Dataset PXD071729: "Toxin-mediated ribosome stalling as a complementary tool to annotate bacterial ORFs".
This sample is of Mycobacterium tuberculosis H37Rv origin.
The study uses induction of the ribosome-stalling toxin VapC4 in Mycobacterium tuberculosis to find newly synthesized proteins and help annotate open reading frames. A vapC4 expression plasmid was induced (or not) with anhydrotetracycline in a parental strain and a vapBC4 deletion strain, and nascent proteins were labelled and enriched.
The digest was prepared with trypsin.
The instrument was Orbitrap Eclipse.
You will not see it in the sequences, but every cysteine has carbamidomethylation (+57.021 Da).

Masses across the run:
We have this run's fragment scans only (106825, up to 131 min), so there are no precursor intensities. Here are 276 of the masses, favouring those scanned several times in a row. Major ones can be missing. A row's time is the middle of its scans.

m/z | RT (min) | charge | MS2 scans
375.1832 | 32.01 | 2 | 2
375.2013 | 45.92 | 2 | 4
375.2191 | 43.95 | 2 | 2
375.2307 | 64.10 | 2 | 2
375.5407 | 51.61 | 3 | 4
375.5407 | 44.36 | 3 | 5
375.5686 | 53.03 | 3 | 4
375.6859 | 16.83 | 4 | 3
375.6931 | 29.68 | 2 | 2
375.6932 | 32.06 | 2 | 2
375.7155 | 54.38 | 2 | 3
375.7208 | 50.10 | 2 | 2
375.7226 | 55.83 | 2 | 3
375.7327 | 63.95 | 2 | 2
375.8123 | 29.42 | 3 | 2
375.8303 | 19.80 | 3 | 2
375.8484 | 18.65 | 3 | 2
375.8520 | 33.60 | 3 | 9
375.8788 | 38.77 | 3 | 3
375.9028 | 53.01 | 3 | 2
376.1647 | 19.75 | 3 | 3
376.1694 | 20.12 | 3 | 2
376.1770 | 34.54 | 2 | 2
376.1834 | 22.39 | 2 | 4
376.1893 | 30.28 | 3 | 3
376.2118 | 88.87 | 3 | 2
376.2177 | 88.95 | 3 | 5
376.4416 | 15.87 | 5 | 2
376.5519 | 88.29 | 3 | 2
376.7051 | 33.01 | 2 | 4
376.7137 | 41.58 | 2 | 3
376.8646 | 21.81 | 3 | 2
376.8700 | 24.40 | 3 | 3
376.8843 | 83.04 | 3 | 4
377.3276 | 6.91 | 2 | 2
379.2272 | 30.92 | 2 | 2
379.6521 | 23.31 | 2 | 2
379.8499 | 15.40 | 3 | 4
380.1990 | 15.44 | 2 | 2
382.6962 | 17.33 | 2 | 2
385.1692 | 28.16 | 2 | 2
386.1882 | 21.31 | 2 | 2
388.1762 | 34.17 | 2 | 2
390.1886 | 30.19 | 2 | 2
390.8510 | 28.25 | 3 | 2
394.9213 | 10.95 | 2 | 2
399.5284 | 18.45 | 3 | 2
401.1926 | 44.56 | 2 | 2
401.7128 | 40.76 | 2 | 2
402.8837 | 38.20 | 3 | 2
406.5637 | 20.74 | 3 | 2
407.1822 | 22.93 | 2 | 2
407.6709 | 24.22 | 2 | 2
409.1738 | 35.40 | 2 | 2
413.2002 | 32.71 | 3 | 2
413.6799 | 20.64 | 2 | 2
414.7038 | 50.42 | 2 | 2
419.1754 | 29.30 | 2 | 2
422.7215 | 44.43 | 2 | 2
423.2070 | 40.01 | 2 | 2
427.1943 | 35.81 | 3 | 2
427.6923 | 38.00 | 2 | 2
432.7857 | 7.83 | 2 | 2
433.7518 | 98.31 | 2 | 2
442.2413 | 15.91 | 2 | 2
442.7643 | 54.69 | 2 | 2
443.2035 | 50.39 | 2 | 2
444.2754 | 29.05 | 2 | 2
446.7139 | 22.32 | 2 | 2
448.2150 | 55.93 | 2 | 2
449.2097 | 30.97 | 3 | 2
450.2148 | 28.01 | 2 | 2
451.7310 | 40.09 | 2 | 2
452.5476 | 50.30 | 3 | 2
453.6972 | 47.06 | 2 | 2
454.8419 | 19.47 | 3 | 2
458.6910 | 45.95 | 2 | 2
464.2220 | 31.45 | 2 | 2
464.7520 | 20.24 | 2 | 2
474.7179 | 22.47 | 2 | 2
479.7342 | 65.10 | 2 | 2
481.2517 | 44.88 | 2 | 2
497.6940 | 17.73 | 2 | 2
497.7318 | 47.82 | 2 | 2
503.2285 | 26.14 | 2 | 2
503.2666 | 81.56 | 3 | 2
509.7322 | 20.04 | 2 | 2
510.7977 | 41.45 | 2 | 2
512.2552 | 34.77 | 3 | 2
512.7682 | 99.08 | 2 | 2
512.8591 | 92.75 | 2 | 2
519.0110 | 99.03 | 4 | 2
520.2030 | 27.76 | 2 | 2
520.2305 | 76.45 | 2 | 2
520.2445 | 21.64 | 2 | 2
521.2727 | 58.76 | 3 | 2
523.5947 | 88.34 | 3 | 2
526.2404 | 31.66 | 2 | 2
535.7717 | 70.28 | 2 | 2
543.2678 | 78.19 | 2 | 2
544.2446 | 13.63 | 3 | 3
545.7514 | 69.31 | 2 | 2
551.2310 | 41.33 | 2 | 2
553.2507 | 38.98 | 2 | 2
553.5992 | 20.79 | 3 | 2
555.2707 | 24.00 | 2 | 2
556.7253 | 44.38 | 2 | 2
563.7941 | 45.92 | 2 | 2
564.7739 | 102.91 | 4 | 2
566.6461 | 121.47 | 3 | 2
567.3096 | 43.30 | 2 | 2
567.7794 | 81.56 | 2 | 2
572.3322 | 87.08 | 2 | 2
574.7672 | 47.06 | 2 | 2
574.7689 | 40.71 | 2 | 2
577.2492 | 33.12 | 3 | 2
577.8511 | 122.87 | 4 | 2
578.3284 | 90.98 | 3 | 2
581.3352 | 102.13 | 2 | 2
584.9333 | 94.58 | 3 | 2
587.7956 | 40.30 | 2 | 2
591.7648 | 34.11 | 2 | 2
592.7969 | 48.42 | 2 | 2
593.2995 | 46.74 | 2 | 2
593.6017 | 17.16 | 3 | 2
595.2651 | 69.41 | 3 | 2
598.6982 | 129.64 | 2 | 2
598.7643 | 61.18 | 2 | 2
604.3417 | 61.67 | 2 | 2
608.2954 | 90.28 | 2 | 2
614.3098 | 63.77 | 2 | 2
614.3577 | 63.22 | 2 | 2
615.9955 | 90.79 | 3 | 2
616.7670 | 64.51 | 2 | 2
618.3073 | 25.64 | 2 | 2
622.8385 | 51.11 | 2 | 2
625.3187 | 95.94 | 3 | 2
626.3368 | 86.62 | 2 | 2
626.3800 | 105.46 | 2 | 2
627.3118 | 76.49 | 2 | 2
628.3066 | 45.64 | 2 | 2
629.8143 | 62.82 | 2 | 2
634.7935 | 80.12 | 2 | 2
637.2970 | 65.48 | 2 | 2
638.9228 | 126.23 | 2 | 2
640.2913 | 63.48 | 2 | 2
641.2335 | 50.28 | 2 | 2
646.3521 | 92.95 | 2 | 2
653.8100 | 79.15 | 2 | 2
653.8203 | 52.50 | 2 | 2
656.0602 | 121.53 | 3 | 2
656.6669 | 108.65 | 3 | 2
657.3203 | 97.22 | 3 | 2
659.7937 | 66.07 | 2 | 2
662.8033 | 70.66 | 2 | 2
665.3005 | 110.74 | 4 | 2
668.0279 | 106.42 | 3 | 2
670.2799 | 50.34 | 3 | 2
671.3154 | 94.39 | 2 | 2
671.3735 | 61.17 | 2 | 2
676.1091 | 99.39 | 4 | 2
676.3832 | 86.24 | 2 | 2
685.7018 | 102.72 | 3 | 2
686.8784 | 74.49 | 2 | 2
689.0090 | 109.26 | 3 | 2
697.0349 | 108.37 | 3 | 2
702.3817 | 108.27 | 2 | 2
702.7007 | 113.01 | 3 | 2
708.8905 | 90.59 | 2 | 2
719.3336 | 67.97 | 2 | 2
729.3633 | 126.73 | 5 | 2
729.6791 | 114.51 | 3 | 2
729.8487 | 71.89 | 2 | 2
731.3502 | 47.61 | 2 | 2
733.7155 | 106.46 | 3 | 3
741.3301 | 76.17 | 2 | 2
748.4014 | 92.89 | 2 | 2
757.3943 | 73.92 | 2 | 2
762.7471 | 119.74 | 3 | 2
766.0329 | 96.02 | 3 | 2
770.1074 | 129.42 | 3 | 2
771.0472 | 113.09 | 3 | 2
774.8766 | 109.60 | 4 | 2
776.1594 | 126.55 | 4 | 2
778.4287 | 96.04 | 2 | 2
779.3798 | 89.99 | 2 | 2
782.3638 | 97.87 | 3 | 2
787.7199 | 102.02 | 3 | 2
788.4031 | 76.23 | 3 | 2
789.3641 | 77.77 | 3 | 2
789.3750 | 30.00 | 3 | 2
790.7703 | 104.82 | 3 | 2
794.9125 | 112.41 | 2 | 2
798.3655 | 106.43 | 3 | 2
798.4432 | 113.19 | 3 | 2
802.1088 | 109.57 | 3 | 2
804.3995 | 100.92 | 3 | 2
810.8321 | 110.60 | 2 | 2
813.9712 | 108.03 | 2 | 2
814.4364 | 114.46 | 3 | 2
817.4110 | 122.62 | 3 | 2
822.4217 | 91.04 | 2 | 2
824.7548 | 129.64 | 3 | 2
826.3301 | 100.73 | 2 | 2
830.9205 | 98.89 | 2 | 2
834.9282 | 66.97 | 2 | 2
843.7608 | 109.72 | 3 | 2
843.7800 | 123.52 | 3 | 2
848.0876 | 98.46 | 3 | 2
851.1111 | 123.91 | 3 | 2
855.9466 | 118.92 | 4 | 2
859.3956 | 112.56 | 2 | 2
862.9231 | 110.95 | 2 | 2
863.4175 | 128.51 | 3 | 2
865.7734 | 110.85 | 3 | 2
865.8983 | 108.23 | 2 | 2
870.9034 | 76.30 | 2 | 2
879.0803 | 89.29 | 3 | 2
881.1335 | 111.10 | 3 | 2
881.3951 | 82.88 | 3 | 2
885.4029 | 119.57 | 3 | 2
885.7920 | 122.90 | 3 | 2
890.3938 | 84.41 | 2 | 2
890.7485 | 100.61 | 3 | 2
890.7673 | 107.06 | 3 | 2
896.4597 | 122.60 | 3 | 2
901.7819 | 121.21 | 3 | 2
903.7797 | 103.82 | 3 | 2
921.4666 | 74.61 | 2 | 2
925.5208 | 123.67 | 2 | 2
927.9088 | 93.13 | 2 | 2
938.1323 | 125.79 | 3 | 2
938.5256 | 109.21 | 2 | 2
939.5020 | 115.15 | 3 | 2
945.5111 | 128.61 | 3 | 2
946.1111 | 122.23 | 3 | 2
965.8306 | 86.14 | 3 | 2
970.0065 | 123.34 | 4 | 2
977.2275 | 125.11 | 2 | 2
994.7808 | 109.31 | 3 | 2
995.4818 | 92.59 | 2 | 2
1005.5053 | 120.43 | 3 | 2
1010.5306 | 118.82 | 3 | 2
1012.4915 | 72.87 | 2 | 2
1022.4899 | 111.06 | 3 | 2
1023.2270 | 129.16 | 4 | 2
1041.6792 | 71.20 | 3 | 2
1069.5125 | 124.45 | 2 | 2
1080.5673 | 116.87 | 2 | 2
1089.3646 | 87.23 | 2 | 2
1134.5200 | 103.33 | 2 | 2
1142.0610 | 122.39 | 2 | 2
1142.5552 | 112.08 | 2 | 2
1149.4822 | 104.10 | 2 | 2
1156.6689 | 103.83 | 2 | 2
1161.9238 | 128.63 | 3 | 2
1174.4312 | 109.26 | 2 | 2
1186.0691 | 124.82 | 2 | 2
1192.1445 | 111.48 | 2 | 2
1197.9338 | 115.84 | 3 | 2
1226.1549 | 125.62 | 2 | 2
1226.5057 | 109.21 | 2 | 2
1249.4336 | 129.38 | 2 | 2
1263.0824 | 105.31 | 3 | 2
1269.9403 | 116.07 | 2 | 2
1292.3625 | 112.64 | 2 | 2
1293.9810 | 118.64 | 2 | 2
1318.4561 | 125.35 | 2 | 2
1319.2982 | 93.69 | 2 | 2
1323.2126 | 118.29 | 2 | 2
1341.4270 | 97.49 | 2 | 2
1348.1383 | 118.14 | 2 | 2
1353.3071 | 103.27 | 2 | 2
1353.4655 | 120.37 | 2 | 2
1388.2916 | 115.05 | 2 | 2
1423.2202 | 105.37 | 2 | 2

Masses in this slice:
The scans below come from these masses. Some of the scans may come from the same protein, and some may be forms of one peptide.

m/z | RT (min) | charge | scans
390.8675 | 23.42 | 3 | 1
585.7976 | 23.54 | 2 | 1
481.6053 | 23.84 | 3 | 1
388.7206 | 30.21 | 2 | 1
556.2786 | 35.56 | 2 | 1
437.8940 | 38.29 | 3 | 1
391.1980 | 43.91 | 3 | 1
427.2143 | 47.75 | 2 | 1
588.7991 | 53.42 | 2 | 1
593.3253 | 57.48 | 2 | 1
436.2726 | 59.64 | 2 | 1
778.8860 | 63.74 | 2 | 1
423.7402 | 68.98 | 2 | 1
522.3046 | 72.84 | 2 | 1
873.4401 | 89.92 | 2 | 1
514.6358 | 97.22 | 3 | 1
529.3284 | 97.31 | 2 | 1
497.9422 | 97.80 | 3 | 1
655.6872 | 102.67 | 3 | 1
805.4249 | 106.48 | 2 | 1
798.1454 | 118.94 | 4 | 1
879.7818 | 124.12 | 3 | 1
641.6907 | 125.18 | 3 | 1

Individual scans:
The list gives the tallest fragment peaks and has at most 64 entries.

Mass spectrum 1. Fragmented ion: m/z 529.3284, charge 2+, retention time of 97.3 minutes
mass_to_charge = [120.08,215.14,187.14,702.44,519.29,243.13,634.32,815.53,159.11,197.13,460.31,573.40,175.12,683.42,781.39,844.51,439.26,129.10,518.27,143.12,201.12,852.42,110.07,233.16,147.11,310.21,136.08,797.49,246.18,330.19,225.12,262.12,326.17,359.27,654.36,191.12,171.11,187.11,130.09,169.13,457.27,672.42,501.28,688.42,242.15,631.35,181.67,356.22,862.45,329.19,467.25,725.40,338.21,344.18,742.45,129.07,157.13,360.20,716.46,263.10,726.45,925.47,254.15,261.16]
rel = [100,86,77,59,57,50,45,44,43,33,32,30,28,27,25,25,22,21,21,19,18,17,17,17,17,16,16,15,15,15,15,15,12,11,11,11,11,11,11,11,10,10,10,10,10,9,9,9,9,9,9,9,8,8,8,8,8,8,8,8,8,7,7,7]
Peptide candidates: {"ELIEITLVK": "99%"}
From: Serine/threonine-protein kinase PknA (pknA, P9WI83)
Peaks accounted for: 147.11 is y1; 246.18 is y2; 359.27 is y3; 460.31 is y4; 573.40 is y5; 702.44 is y6; 815.53 is y7; 243.13 is b2; 356.22 is b3; 129.10 is y1-H2O; 130.09 is y1-NH3; 225.12 is b2-H2O; 338.21 is b3-H2O; 467.25 is b4-H2O; 215.14 is a2; 326.17 is internal EIT-H2O; 344.18 is internal EIT; 457.27 is internal IEIT

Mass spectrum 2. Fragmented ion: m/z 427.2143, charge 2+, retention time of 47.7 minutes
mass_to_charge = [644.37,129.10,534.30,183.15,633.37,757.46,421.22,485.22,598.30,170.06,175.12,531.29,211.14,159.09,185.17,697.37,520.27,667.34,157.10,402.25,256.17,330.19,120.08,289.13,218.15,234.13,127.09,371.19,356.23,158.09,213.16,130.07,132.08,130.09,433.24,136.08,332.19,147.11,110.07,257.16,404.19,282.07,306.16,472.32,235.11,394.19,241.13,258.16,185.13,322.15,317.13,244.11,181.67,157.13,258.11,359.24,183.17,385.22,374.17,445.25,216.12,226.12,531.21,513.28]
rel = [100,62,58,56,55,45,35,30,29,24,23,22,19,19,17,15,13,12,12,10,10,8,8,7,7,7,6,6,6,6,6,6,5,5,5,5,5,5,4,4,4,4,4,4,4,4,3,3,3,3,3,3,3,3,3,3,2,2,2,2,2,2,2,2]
Peptide candidates: {"WFSTNAK": "90%"}
From: Probable acyl-CoA dehydrogenase FadE1 (fadE1, P96808)
Peaks accounted for: 147.11 is y1; 218.15 is y2; 332.19 is y3; 433.24 is y4; 520.27 is y5; 667.34 is y6; 129.10 is y1-H2O; 130.09 is y1-NH3; 306.16 is a2; 120.08 is imm. F; 159.09 is imm. W
Another precursor seems to contribute: GVVLYM[+15.9949]R [z=2] - 157.10 is b2; 175.12 is y1; 256.17 is b3; 322.15 is y2; 485.22 is y3; 598.30 is y4; 697.37 is y5

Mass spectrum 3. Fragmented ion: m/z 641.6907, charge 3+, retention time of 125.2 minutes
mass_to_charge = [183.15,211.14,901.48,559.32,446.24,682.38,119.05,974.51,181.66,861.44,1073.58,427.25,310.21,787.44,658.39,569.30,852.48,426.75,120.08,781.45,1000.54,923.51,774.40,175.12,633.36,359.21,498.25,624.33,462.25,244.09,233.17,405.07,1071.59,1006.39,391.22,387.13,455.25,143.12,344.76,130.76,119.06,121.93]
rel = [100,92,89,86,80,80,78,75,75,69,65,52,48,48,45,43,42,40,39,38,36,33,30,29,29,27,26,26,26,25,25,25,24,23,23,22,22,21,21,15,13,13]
Peptide candidates: {"PLTADALVAAVNEVLSSPR": "99%"}
From: Possible alanine rich transferase (Rv2739c, O33282)
Peaks accounted for: 175.12 is y1; 359.21 is y3; 446.24 is y4; 559.32 is y5; 658.39 is y6; 787.44 is y7; 901.48 is y8; 1000.54 is y9; 1071.59 is y10; 211.14 is b2; 498.25 is b5; 682.38 is b7; 781.45 is b8; 852.48 is b9; 923.51 is b10; 183.15 is a2; 244.09 is internal NE

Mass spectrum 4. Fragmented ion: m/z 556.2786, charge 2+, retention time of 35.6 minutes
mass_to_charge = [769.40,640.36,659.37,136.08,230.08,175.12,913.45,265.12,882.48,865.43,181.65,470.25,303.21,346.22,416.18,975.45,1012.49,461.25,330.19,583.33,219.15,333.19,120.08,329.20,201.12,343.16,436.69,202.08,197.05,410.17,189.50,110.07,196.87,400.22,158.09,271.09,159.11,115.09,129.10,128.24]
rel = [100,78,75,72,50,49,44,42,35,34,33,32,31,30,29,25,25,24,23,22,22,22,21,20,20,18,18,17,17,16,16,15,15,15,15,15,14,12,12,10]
Peptide candidates: {"NDLEGLHSAR": "99%"}
From: Toxin RelE (relE, O50461)
Peaks accounted for: 175.12 is y1; 333.19 is y3; 470.25 is y4; 583.33 is y5; 640.36 is y6; 769.40 is y7; 882.48 is y8; 230.08 is b2; 343.16 is b3; 158.09 is y1-NH3; 202.08 is a2; 110.07 is imm. H

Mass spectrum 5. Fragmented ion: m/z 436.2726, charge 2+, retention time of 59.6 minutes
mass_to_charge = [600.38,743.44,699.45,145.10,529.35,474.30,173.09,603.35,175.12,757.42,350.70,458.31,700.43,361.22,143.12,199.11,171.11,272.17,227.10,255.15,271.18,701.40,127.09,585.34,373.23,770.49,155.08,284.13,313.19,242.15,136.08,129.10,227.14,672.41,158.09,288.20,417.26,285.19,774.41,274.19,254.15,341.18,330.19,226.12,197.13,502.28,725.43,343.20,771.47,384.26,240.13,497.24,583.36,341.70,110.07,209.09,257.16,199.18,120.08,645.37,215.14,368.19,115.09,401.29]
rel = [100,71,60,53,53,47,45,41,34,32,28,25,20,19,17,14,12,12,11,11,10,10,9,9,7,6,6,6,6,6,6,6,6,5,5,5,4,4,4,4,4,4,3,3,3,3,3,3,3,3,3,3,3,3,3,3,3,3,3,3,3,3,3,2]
Peptide candidates: {"TAVAAGILR": "99%"}
From: Cyclic pyranopterin monophosphate synthase 2 (moaC2, P9WJR7)
Peaks accounted for: 175.12 is y1; 288.20 is y2; 401.29 is y3; 458.31 is y4; 529.35 is y5; 600.38 is y6; 699.45 is y7; 770.49 is y8; 173.09 is b2; 158.09 is y1-NH3; 271.18 is y2-NH3; 384.26 is y3-NH3; 583.36 is y6-NH3; 155.08 is b2-H2O; 254.15 is b3-H2O; 145.10 is a2; 242.15 is internal AVA; 313.19 is internal AVAA
Another precursor seems to contribute: LGPELSVR [z=2] - 171.11 is b2; 274.19 is y2; 361.22 is y3; 474.30 is y4; 603.35 is y5; 757.42 is y7

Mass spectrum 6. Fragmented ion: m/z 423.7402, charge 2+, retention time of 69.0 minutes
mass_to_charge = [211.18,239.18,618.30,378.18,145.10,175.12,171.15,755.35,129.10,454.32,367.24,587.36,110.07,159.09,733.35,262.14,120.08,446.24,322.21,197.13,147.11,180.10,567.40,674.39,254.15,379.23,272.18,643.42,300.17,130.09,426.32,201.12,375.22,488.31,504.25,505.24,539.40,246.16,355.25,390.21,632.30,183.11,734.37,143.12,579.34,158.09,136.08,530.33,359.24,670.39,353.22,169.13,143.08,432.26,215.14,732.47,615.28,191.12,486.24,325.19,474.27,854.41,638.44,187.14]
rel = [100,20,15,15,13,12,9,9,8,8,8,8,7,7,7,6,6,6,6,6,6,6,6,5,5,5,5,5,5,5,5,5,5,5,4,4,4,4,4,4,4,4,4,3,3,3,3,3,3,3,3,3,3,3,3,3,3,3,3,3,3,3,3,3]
Peptide candidates: {"TAWLIDK": "90%"}
From: Probable acyl-CoA dehydrogenase FadE1 (fadE1, P96808)
Peaks accounted for: 147.11 is y1; 262.14 is y2; 375.22 is y3; 488.31 is y4; 674.39 is y5; 129.10 is y1-H2O; 130.09 is y1-NH3; 145.10 is a2; 159.09 is imm. W
Another precursor seems to contribute: RVVVLAQEEAR [z=3] - 175.12 is y1; 246.16 is y2; 355.25 is b3; 454.32 is b4; 504.25 is y4; 567.40 is b5; 632.30 is y5; 638.44 is b6

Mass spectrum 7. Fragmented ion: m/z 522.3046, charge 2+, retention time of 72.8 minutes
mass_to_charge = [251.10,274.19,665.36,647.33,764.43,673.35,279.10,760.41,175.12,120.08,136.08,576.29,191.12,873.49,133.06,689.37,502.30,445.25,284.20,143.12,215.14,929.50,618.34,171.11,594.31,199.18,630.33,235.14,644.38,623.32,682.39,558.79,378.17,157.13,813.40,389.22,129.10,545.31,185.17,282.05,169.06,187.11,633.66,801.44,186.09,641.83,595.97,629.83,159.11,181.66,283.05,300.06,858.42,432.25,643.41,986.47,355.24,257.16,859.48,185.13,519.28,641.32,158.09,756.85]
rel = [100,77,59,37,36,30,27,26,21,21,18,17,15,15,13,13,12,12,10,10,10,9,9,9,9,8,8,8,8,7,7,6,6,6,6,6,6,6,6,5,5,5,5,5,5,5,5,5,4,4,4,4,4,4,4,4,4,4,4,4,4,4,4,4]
Peptide candidates: {"AVILAMGAAAR": "99%"}
From: Thioredoxin reductase (trxB, P9WHH1)
Peaks accounted for: 175.12 is y1; 445.25 is y5; 576.29 is y6; 647.33 is y7; 760.41 is y8; 873.49 is y9; 171.11 is b2; 284.20 is b3; 158.09 is y1-NH3; 143.12 is a2
Another precursor seems to contribute: DYVYIDVR [z=2] - 274.19 is y2; 279.10 is b2; 378.17 is b3; 389.22 is y3; 502.30 is y4; 665.36 is y5; 764.43 is y6

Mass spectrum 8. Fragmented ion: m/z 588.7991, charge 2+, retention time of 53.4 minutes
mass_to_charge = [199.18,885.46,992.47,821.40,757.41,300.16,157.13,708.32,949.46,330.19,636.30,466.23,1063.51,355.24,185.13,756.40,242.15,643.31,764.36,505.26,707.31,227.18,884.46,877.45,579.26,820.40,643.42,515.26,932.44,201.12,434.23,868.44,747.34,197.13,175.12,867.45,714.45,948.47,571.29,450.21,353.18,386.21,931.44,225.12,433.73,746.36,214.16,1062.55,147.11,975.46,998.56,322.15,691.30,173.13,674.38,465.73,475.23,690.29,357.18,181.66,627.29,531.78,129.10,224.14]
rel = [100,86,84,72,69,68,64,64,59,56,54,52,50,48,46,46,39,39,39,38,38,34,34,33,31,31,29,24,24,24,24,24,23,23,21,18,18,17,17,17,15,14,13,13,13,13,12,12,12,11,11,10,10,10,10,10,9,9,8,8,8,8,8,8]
Peptide candidates: {"LADLQMTQEK": "99%"}
From: Probable acyl-CoA dehydrogenase FadE1 (fadE1, P96808)
Peaks accounted for: 147.11 is y1; 505.26 is y4; 636.30 is y5; 764.36 is y6; 877.45 is y7; 992.47 is y8; 1063.51 is y9; 185.13 is b2; 300.16 is b3; 129.10 is y1-H2O; 746.36 is y6-H2O; 747.34 is y6-NH3; 157.13 is a2; 357.18 is internal DLQ

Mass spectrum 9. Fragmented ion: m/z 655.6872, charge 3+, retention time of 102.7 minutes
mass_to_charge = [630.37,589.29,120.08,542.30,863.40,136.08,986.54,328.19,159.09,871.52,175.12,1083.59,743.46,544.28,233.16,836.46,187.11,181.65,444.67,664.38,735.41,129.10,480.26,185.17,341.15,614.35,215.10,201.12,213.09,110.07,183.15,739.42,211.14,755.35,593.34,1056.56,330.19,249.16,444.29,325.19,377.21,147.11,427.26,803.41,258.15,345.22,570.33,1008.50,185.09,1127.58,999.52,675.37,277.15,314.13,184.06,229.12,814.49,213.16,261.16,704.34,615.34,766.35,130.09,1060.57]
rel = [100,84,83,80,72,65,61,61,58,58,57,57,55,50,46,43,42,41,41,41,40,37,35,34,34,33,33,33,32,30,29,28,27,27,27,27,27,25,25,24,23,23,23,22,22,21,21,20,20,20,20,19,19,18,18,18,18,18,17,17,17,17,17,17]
Peptide candidates: {"DVIVIGSGPAGYTAALYAAR": "99%"}
From: Thioredoxin reductase (trxB, P9WHH1)
Peaks accounted for: 175.12 is y1; 480.26 is y4; 593.34 is y5; 664.38 is y6; 735.41 is y7; 836.46 is y8; 999.52 is y9; 1056.56 is y10; 1127.58 is y11; 215.10 is b2; 328.19 is b3; 427.26 is b4; 704.34 is y15-H2O++; 187.11 is a2; 258.15 is internal IGS; 136.08 is imm. Y
Another precursor seems to contribute: IDPDGAIWVLGR [z=2] - 229.12 is b2; 345.22 is y3; 444.29 is y4; 630.37 is y5; 743.46 is y6; 871.52 is y8; 986.54 is y9; 1083.59 is y10

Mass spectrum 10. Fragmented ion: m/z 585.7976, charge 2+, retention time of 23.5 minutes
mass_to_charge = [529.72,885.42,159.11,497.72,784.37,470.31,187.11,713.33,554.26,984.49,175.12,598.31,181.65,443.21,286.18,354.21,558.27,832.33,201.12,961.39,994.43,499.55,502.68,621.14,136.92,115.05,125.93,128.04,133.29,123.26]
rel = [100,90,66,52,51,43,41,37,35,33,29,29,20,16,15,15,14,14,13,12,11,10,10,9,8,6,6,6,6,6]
Peptide candidates: {"SVVTADGQTHR": "99%"}
From: Thioredoxin reductase (trxB, P9WHH1)
Peaks accounted for: 175.12 is y1; 598.31 is y5; 713.33 is y6; 784.37 is y7; 885.42 is y8; 443.21 is y8++; 984.49 is y9; 187.11 is b2; 286.18 is b3; 159.11 is a2; 201.12 is internal VT

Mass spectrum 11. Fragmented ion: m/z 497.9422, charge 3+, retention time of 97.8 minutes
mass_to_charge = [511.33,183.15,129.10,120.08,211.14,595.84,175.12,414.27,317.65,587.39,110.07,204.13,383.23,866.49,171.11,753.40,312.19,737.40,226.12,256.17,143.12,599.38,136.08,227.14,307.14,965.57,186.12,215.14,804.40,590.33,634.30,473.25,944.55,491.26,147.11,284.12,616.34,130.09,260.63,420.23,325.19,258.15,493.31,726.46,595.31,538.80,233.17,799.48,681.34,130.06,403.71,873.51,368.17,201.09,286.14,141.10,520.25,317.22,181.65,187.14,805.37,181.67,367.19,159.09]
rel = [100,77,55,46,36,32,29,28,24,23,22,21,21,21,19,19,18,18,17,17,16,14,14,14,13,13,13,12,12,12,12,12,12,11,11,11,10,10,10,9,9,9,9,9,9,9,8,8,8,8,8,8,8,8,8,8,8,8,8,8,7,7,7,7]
Peptide candidates: {"VAMPQVLHDVVQR": "99%"}
From: Probable acyl-CoA dehydrogenase FadE1 (fadE1, P96808)
Peaks accounted for: 175.12 is y1; 616.34 is y5; 753.40 is y6; 866.49 is y7; 965.57 is y8; 595.84 is y10++; 171.11 is b2; 538.80 is y9-NH3++; 143.12 is a2; 110.07 is imm. H

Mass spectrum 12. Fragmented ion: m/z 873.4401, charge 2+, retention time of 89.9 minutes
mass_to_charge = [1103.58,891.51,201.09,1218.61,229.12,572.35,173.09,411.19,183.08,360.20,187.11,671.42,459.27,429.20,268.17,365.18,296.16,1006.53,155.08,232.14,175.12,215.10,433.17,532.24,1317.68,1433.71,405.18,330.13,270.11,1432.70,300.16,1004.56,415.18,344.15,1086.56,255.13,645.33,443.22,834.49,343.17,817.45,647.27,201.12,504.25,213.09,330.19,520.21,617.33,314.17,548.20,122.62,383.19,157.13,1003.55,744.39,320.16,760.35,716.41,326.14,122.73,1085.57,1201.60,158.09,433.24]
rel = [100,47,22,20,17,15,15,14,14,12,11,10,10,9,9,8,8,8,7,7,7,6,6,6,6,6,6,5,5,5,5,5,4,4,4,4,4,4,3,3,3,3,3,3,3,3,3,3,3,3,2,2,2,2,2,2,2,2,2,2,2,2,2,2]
Peptide candidates: {"EAIDVDPDGYVLVQGR": "99%"}
From: Thioredoxin reductase (trxB, P9WHH1)
Peaks accounted for: 175.12 is y1; 232.14 is y2; 360.20 is y3; 459.27 is y4; 572.35 is y5; 671.42 is y6; 834.49 is y7; 891.51 is y8; 1006.53 is y9; 1103.58 is y10; 1218.61 is y11; 1317.68 is y12; 1432.70 is y13; 201.09 is b2; 314.17 is b3; 429.20 is b4; 158.09 is y1-NH3; 343.17 is y3-NH3; 817.45 is y7-NH3; 1085.57 is y10-H2O; 1086.56 is y10-NH3; 183.08 is b2-H2O; 296.16 is b3-H2O; 411.19 is b4-H2O; 173.09 is a2; 187.11 is internal DV-CO; 201.12 is internal ID-CO; 213.09 is internal DP; 215.10 is internal DV; 229.12 is internal ID; 270.11 is internal PDG; 300.16 is internal AID; 320.16 is internal GYV; 330.13 is internal DVD; 433.17 is internal PDGY; 433.24 is internal GYVL; 443.22 is internal IDVD; 532.24 is internal PDGYV; 1433.71 is y13 iso1

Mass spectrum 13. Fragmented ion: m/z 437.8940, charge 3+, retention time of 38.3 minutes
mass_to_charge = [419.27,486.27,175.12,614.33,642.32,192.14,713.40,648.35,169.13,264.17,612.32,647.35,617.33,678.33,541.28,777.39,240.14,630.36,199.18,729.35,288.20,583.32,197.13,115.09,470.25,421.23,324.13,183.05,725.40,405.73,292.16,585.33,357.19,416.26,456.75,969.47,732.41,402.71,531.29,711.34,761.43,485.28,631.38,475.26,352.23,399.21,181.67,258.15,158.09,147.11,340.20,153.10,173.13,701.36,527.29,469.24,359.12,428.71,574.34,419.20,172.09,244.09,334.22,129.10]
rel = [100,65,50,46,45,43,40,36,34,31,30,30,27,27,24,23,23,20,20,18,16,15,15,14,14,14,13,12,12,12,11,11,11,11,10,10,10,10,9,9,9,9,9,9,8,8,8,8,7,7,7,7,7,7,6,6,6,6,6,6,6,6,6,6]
Peptide candidates: {"RAELGDSPPVDR": "99%"}
From: Possible phosphotransferase (Rv3817, O07806)
Peaks accounted for: 175.12 is y1; 486.27 is y4; 583.32 is y5; 292.16 is y5++; 357.19 is b3; 527.29 is b5; 642.32 is b6; 729.35 is b7; 158.09 is y1-NH3; 469.24 is y4-NH3; 711.34 is b7-H2O; 614.33 is a6; 701.36 is a7

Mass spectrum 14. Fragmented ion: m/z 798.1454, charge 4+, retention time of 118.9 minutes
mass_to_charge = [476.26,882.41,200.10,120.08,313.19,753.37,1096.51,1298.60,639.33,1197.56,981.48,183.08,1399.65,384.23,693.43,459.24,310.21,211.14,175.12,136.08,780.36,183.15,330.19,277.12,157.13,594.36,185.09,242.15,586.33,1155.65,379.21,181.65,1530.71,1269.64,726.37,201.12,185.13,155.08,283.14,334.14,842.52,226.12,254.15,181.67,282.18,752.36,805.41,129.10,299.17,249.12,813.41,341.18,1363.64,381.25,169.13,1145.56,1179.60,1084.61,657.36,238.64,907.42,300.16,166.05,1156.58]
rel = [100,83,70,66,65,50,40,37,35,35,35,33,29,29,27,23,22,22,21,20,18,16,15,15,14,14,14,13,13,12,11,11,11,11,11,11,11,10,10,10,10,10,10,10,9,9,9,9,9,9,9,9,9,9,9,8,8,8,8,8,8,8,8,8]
Peptide candidates: {"AQLAPLVFEGTSFGGALMTTTDVENYPGFR": "99%"}
From: Thioredoxin reductase (trxB, P9WHH1)
Peaks accounted for: 175.12 is y1; 379.21 is y3; 476.26 is y4; 238.64 is y4++; 639.33 is y5; 753.37 is y6; 882.41 is y7; 981.48 is y8; 1096.51 is y9; 1197.56 is y10; 1298.60 is y11; 1399.65 is y12; 200.10 is b2; 313.19 is b3; 384.23 is b4; 594.36 is b6; 693.43 is b7; 459.24 is y4-NH3; 183.08 is b2-NH3; 155.08 is internal PG; 157.13 is internal LA-CO; 183.15 is internal PL-CO; 185.13 is internal LA; 211.14 is internal PL; 242.15 is internal QL; 249.12 is internal FE-CO; 277.12 is internal FE; 282.18 is internal LAP; 299.17 is internal GGAL; 310.21 is internal PLV; 334.14 is internal FEG; 381.25 is internal APLV; 586.33 is internal PLVFE; 120.08 is imm. F; 136.08 is imm. Y

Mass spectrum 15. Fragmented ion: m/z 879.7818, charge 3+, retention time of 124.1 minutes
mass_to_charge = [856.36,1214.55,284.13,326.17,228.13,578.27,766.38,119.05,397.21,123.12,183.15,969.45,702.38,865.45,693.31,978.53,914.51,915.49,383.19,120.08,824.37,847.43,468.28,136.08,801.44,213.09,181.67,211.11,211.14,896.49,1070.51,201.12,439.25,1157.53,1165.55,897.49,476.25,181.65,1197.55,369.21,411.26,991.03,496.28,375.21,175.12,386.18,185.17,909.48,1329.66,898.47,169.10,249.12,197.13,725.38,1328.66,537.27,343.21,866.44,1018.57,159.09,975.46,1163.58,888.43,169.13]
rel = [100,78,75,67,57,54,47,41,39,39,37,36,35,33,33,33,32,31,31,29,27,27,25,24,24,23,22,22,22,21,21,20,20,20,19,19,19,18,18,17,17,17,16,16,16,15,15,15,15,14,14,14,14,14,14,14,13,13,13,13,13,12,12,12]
Peptide candidates: {"VQFTPDLLPADLLGSTIYDMQSGR": "99%"}
From: Probable methanol dehydrogenase transcriptional regulatory protein MoxR3 (moxR3, O53314)
Peaks accounted for: 175.12 is y1; 578.27 is y5; 693.31 is y6; 856.36 is y7; 969.45 is y8; 1070.51 is y9; 1157.53 is y10; 1214.55 is y11; 228.13 is b2; 375.21 is b3; 476.25 is b4; 914.51 is b8; 1197.55 is y11-NH3; 211.11 is b2-NH3; 896.49 is b8-H2O; 897.49 is b8-NH3; 284.13 is internal PAD; 326.17 is internal PDL; 397.21 is internal LPAD; 439.25 is internal PDLL; 120.08 is imm. F; 136.08 is imm. Y

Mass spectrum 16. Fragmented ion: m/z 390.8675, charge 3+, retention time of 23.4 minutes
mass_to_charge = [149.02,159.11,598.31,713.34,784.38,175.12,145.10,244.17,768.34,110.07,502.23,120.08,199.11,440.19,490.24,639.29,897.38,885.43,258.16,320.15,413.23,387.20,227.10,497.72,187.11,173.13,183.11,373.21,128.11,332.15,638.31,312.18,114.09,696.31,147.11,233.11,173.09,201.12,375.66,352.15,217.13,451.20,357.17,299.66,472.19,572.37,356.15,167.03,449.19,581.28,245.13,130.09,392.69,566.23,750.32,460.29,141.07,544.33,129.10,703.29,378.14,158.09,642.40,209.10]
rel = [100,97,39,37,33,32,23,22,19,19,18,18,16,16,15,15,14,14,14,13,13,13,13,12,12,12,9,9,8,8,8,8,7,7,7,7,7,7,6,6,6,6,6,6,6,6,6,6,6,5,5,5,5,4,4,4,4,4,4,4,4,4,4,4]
The same neutral mass as scan 10, in a different charge state and at about the same time. Shared peaks include that scan's b2, y1, y5, y6, y7 and y8.
Peptide candidates: {"SVVTADGQTHR": "99%"}
From: Thioredoxin reductase (trxB, P9WHH1)
Peaks accounted for: 175.12 is y1; 312.18 is y2; 413.23 is y3; 598.31 is y5; 299.66 is y5++; 713.34 is y6; 357.17 is y6++; 784.38 is y7; 392.69 is y7++; 885.43 is y8; 187.11 is b2; 158.09 is y1-NH3; 581.28 is y5-NH3; 696.31 is y6-NH3; 159.11 is a2; 110.07 is imm. H

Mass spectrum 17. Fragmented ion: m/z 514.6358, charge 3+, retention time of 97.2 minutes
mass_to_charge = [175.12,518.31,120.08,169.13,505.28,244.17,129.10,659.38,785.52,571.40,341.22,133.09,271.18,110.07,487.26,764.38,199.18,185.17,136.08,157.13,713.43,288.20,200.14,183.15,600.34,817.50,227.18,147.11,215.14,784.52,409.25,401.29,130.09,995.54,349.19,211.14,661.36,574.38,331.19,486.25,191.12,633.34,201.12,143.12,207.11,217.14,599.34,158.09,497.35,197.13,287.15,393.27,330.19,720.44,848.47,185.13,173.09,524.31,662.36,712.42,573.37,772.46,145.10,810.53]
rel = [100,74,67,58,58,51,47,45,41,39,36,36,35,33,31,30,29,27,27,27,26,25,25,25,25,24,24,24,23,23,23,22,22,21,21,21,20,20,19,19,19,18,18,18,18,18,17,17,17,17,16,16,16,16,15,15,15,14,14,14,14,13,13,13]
Peptide candidates: {"TSAQVVALISTGGLPK": "90%"}
From: Cyclic pyranopterin monophosphate synthase 2 (moaC2, P9WJR7)
Peaks accounted for: 147.11 is y1; 244.17 is y2; 659.38 is y7; 330.19 is y7++; 772.46 is y8; 487.26 is b5; 129.10 is y1-H2O; 130.09 is y1-NH3; 712.42 is y15-NH3++
Another precursor seems to contribute: LMTAEFSKDPVFR [z=3] - 175.12 is y1; 518.31 is y4; 633.34 is y5; 848.47 is y7; 995.54 is y8

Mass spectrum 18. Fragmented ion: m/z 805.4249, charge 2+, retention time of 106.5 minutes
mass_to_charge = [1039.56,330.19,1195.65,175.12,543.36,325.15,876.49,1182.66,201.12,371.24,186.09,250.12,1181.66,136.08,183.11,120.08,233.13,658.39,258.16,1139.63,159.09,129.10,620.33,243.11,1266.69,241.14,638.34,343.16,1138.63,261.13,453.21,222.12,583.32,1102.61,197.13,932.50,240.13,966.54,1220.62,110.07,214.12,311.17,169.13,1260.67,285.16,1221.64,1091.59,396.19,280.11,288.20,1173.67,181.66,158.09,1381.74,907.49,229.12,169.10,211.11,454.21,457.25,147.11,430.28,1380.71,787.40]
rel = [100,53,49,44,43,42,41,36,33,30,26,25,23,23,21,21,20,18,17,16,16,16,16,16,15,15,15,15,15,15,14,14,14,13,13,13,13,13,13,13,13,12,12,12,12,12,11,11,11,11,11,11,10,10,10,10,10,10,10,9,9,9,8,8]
Peptide candidates: {"EVNAGVYAFDIAALR picked at isotope +1": "90%"}
From: Bifunctional protein GlmU (glmU, P9WMN3)
Peaks accounted for: 175.12 is y1; 288.20 is y2; 430.28 is y4; 543.36 is y5; 658.39 is y6; 876.49 is y8; 1039.56 is y9; 1138.63 is y10; 1195.65 is y11; 1266.69 is y12; 229.12 is b2; 343.16 is b3; 158.09 is y1-NH3; 211.11 is b2-H2O; 325.15 is b3-H2O; 396.19 is b4-H2O; 453.21 is b5-H2O; 201.12 is a2; 186.09 is internal NA; 214.12 is internal VN; 243.11 is internal NAG; 285.16 is internal VNA; 120.08 is imm. F; 136.08 is imm. Y; 1139.63 is y10 iso1

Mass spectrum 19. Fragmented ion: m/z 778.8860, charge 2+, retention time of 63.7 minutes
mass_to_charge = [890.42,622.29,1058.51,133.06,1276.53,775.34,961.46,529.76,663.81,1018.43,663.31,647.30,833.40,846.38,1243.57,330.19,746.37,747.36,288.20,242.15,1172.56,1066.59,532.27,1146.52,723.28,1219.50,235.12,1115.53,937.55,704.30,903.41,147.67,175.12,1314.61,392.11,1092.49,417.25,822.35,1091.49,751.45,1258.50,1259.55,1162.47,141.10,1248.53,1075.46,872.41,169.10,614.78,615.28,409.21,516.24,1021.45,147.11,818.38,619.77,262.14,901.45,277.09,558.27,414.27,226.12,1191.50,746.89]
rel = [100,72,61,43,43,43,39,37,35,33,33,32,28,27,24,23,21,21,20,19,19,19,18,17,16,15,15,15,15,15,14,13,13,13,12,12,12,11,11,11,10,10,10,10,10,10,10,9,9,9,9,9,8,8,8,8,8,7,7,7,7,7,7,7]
Peptide candidates: {"M[+15.9949]EDVESVSLHGPLK": "85%", "IQAPPNLVSGDECR picked at isotope +1": "5%"}
From: Thioredoxin reductase (trxB, P9WHH1)
Peaks accounted for, taking the likeliest candidate: 147.11 is y1; 414.27 is y4; 751.45 is y7; 937.55 is y9; 1066.59 is y10; 277.09 is b2; 392.11 is b3; 417.25 is y8-NH3++; 746.89 is precursor-CH4SO++
Another precursor seems to contribute: RTEEMGAAGDGSGGPAGSVDDEIR [z=3] - 175.12 is y1; 288.20 is y2; 516.24 is b4; 532.27 is y4; 647.30 is y5; 704.30 is b6; 746.37 is y6; 775.34 is b7; 833.40 is y7; 846.38 is b8; 890.42 is y8; 961.46 is y9; 1018.43 is b10; 1058.51 is y10; 1115.53 is y11; 1172.56 is y12; 1219.50 is b13; 1276.53 is b14

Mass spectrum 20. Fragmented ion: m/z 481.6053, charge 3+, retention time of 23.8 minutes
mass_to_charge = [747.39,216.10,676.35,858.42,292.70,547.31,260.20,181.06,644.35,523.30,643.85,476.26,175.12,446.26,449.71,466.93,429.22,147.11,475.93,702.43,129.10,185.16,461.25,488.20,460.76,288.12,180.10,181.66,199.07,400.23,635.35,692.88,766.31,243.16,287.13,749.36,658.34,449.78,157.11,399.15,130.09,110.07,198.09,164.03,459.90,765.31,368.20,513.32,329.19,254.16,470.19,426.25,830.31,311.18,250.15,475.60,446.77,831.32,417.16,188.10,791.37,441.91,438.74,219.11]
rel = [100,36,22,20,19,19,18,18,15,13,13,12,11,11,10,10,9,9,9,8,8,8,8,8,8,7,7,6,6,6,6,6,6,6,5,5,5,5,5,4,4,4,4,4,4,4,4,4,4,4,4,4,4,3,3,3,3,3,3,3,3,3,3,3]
Peptide candidates: {"RPPRPSQTPPPGR": "90%"}
From: Serine/threonine-protein kinase PknA (pknA, P9WI83)
Peaks accounted for: 175.12 is y1; 329.19 is y3; 426.25 is y4; 523.30 is y5; 643.85 is y12++; 254.16 is b2; 460.76 is b8++; 157.11 is y1-H2O; 475.60 is precursor-H2O+++; 475.93 is precursor-NH3+++; 476.26 is precursor-NH3+++ iso1; 644.35 is y12++ iso1

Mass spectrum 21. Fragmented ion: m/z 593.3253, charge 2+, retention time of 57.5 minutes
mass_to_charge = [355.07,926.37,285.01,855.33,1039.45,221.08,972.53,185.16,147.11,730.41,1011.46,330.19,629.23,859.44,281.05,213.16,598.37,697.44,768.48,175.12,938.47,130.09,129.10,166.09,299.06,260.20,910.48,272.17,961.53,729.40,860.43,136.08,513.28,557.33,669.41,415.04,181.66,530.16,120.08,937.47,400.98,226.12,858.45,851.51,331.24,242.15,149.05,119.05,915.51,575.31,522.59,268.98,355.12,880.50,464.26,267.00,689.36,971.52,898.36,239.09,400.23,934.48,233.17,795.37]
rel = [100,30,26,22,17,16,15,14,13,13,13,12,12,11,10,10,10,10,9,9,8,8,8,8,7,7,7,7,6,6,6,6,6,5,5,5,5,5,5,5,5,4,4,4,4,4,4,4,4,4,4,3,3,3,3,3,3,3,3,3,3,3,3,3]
Peptide candidates: {"AAQM[+15.9949]AVLNVPR": "90%"}
From: Possible alanine rich transferase (Rv2739c, O33282)
Peaks accounted for: 175.12 is y1; 272.17 is y2; 598.37 is y5; 697.44 is y6; 768.48 is y7; 915.51 is y8; 851.51 is y8-CH4SO

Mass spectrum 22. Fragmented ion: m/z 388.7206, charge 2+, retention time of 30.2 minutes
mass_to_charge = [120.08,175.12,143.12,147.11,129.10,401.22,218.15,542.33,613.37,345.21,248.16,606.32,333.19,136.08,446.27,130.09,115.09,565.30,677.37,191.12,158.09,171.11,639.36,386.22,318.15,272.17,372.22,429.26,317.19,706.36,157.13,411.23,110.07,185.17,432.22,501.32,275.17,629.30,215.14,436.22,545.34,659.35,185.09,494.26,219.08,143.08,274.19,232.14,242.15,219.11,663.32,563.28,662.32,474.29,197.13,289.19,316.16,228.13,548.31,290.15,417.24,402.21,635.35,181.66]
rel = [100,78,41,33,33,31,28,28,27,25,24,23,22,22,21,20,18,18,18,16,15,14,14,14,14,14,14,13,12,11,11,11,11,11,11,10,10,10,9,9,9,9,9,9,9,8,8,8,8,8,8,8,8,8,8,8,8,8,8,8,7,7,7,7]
Peptide candidates: {"VAGIM[+15.9949]AAK": "99%"}
From: Cyclic pyranopterin monophosphate synthase 2 (moaC2, P9WJR7)
Peaks accounted for: 147.11 is y1; 218.15 is y2; 289.19 is y3; 436.22 is y4; 606.32 is y6; 677.37 is y7; 171.11 is b2; 228.13 is b3; 129.10 is y1-H2O; 130.09 is y1-NH3; 372.22 is y4-CH4SO; 542.33 is y6-CH4SO; 613.37 is y7-CH4SO; 143.12 is a2

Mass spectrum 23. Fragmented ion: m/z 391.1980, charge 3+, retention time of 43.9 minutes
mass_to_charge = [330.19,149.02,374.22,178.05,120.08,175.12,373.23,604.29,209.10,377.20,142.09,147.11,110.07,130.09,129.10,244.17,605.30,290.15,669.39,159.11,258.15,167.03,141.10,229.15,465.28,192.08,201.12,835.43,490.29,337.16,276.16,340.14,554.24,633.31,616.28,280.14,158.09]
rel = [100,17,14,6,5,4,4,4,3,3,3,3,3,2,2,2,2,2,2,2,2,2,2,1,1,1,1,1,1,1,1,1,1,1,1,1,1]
Peptide candidates: {"GAAHMVDITEK": "90%"}
From: Cyclic pyranopterin monophosphate synthase 2 (moaC2, P9WJR7)
Peaks accounted for: 147.11 is y1; 276.16 is y2; 377.20 is y3; 490.29 is y4; 835.43 is y7; 337.16 is b4; 129.10 is y1-H2O; 130.09 is y1-NH3; 258.15 is y2-H2O; 110.07 is imm. H

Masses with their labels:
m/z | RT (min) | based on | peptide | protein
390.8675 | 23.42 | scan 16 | SVVTADGQTHR | trxB
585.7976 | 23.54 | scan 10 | SVVTADGQTHR | trxB
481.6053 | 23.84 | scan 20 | RPPRPSQTPPPGR | pknA
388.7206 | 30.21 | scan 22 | VAGIM[+15.9949]AAK | moaC2
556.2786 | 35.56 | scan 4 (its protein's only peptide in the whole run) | NDLEGLHSAR | relE (rests on one peptide)
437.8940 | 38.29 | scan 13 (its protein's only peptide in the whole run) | RAELGDSPPVDR | Possible phosphotransferase (O07806) (rests on one peptide)
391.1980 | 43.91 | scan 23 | GAAHMVDITEK | moaC2
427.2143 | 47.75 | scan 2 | WFSTNAK | fadE1
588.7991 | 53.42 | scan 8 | LADLQMTQEK | fadE1
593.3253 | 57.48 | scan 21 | AAQM[+15.9949]AVLNVPR | Possible alanine rich transferase (O33282)
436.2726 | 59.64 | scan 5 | TAVAAGILR | moaC2
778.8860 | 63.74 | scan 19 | M[+15.9949]EDVESVSLHGPLK | trxB
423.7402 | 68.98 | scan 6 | TAWLIDK | fadE1
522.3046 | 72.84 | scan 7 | AVILAMGAAAR | trxB
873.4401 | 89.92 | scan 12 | EAIDVDPDGYVLVQGR | trxB
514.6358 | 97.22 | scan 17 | TSAQVVALISTGGLPK | moaC2
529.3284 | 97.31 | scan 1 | ELIEITLVK | pknA
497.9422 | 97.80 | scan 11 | VAMPQVLHDVVQR | fadE1
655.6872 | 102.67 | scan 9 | DVIVIGSGPAGYTAALYAAR | trxB
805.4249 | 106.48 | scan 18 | EVNAGVYAFDIAALR picked at isotope +1 | glmU
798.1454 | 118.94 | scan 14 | AQLAPLVFEGTSFGGALMTTTDVENYPGFR | trxB
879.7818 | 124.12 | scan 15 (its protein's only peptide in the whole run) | VQFTPDLLPADLLGSTIYDMQSGR | moxR3 (rests on one peptide)
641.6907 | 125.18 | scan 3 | PLTADALVAAVNEVLSSPR | Possible alanine rich transferase (O33282)

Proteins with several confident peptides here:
- Scans 1 and 20: 2 peptides of Serine/threonine-protein kinase PknA (pknA, P9WI83). These scans cover residues 247-255 and 279-291 of its 431 residues.
- Scans 2, 6, 8 and 11: 4 peptides of Probable acyl-CoA dehydrogenase FadE1 (fadE1, P96808). These scans cover residues 181-187, 304-313, 331-337 and 353-365 of its 447 residues.
- Scans 3 and 21: 2 peptides of Possible alanine rich transferase (Rv2739c, O33282). These scans cover residues 73-83 and 340-358 of its 388 residues.
- Scans 5, 17, 22 and 23: 4 peptides of Cyclic pyranopterin monophosphate synthase 2 (moaC2, P9WJR7). These scans cover residues 22-32, 38-62 and 71-78 of its 167 residues.
- Scans 7, 9, 10, 12, 14, 16 and 19: 6 peptides of Thioredoxin reductase (trxB, P9WHH1). These scans cover residues 16-65, 90-114, 117-127 and 259-274 of its 335 residues.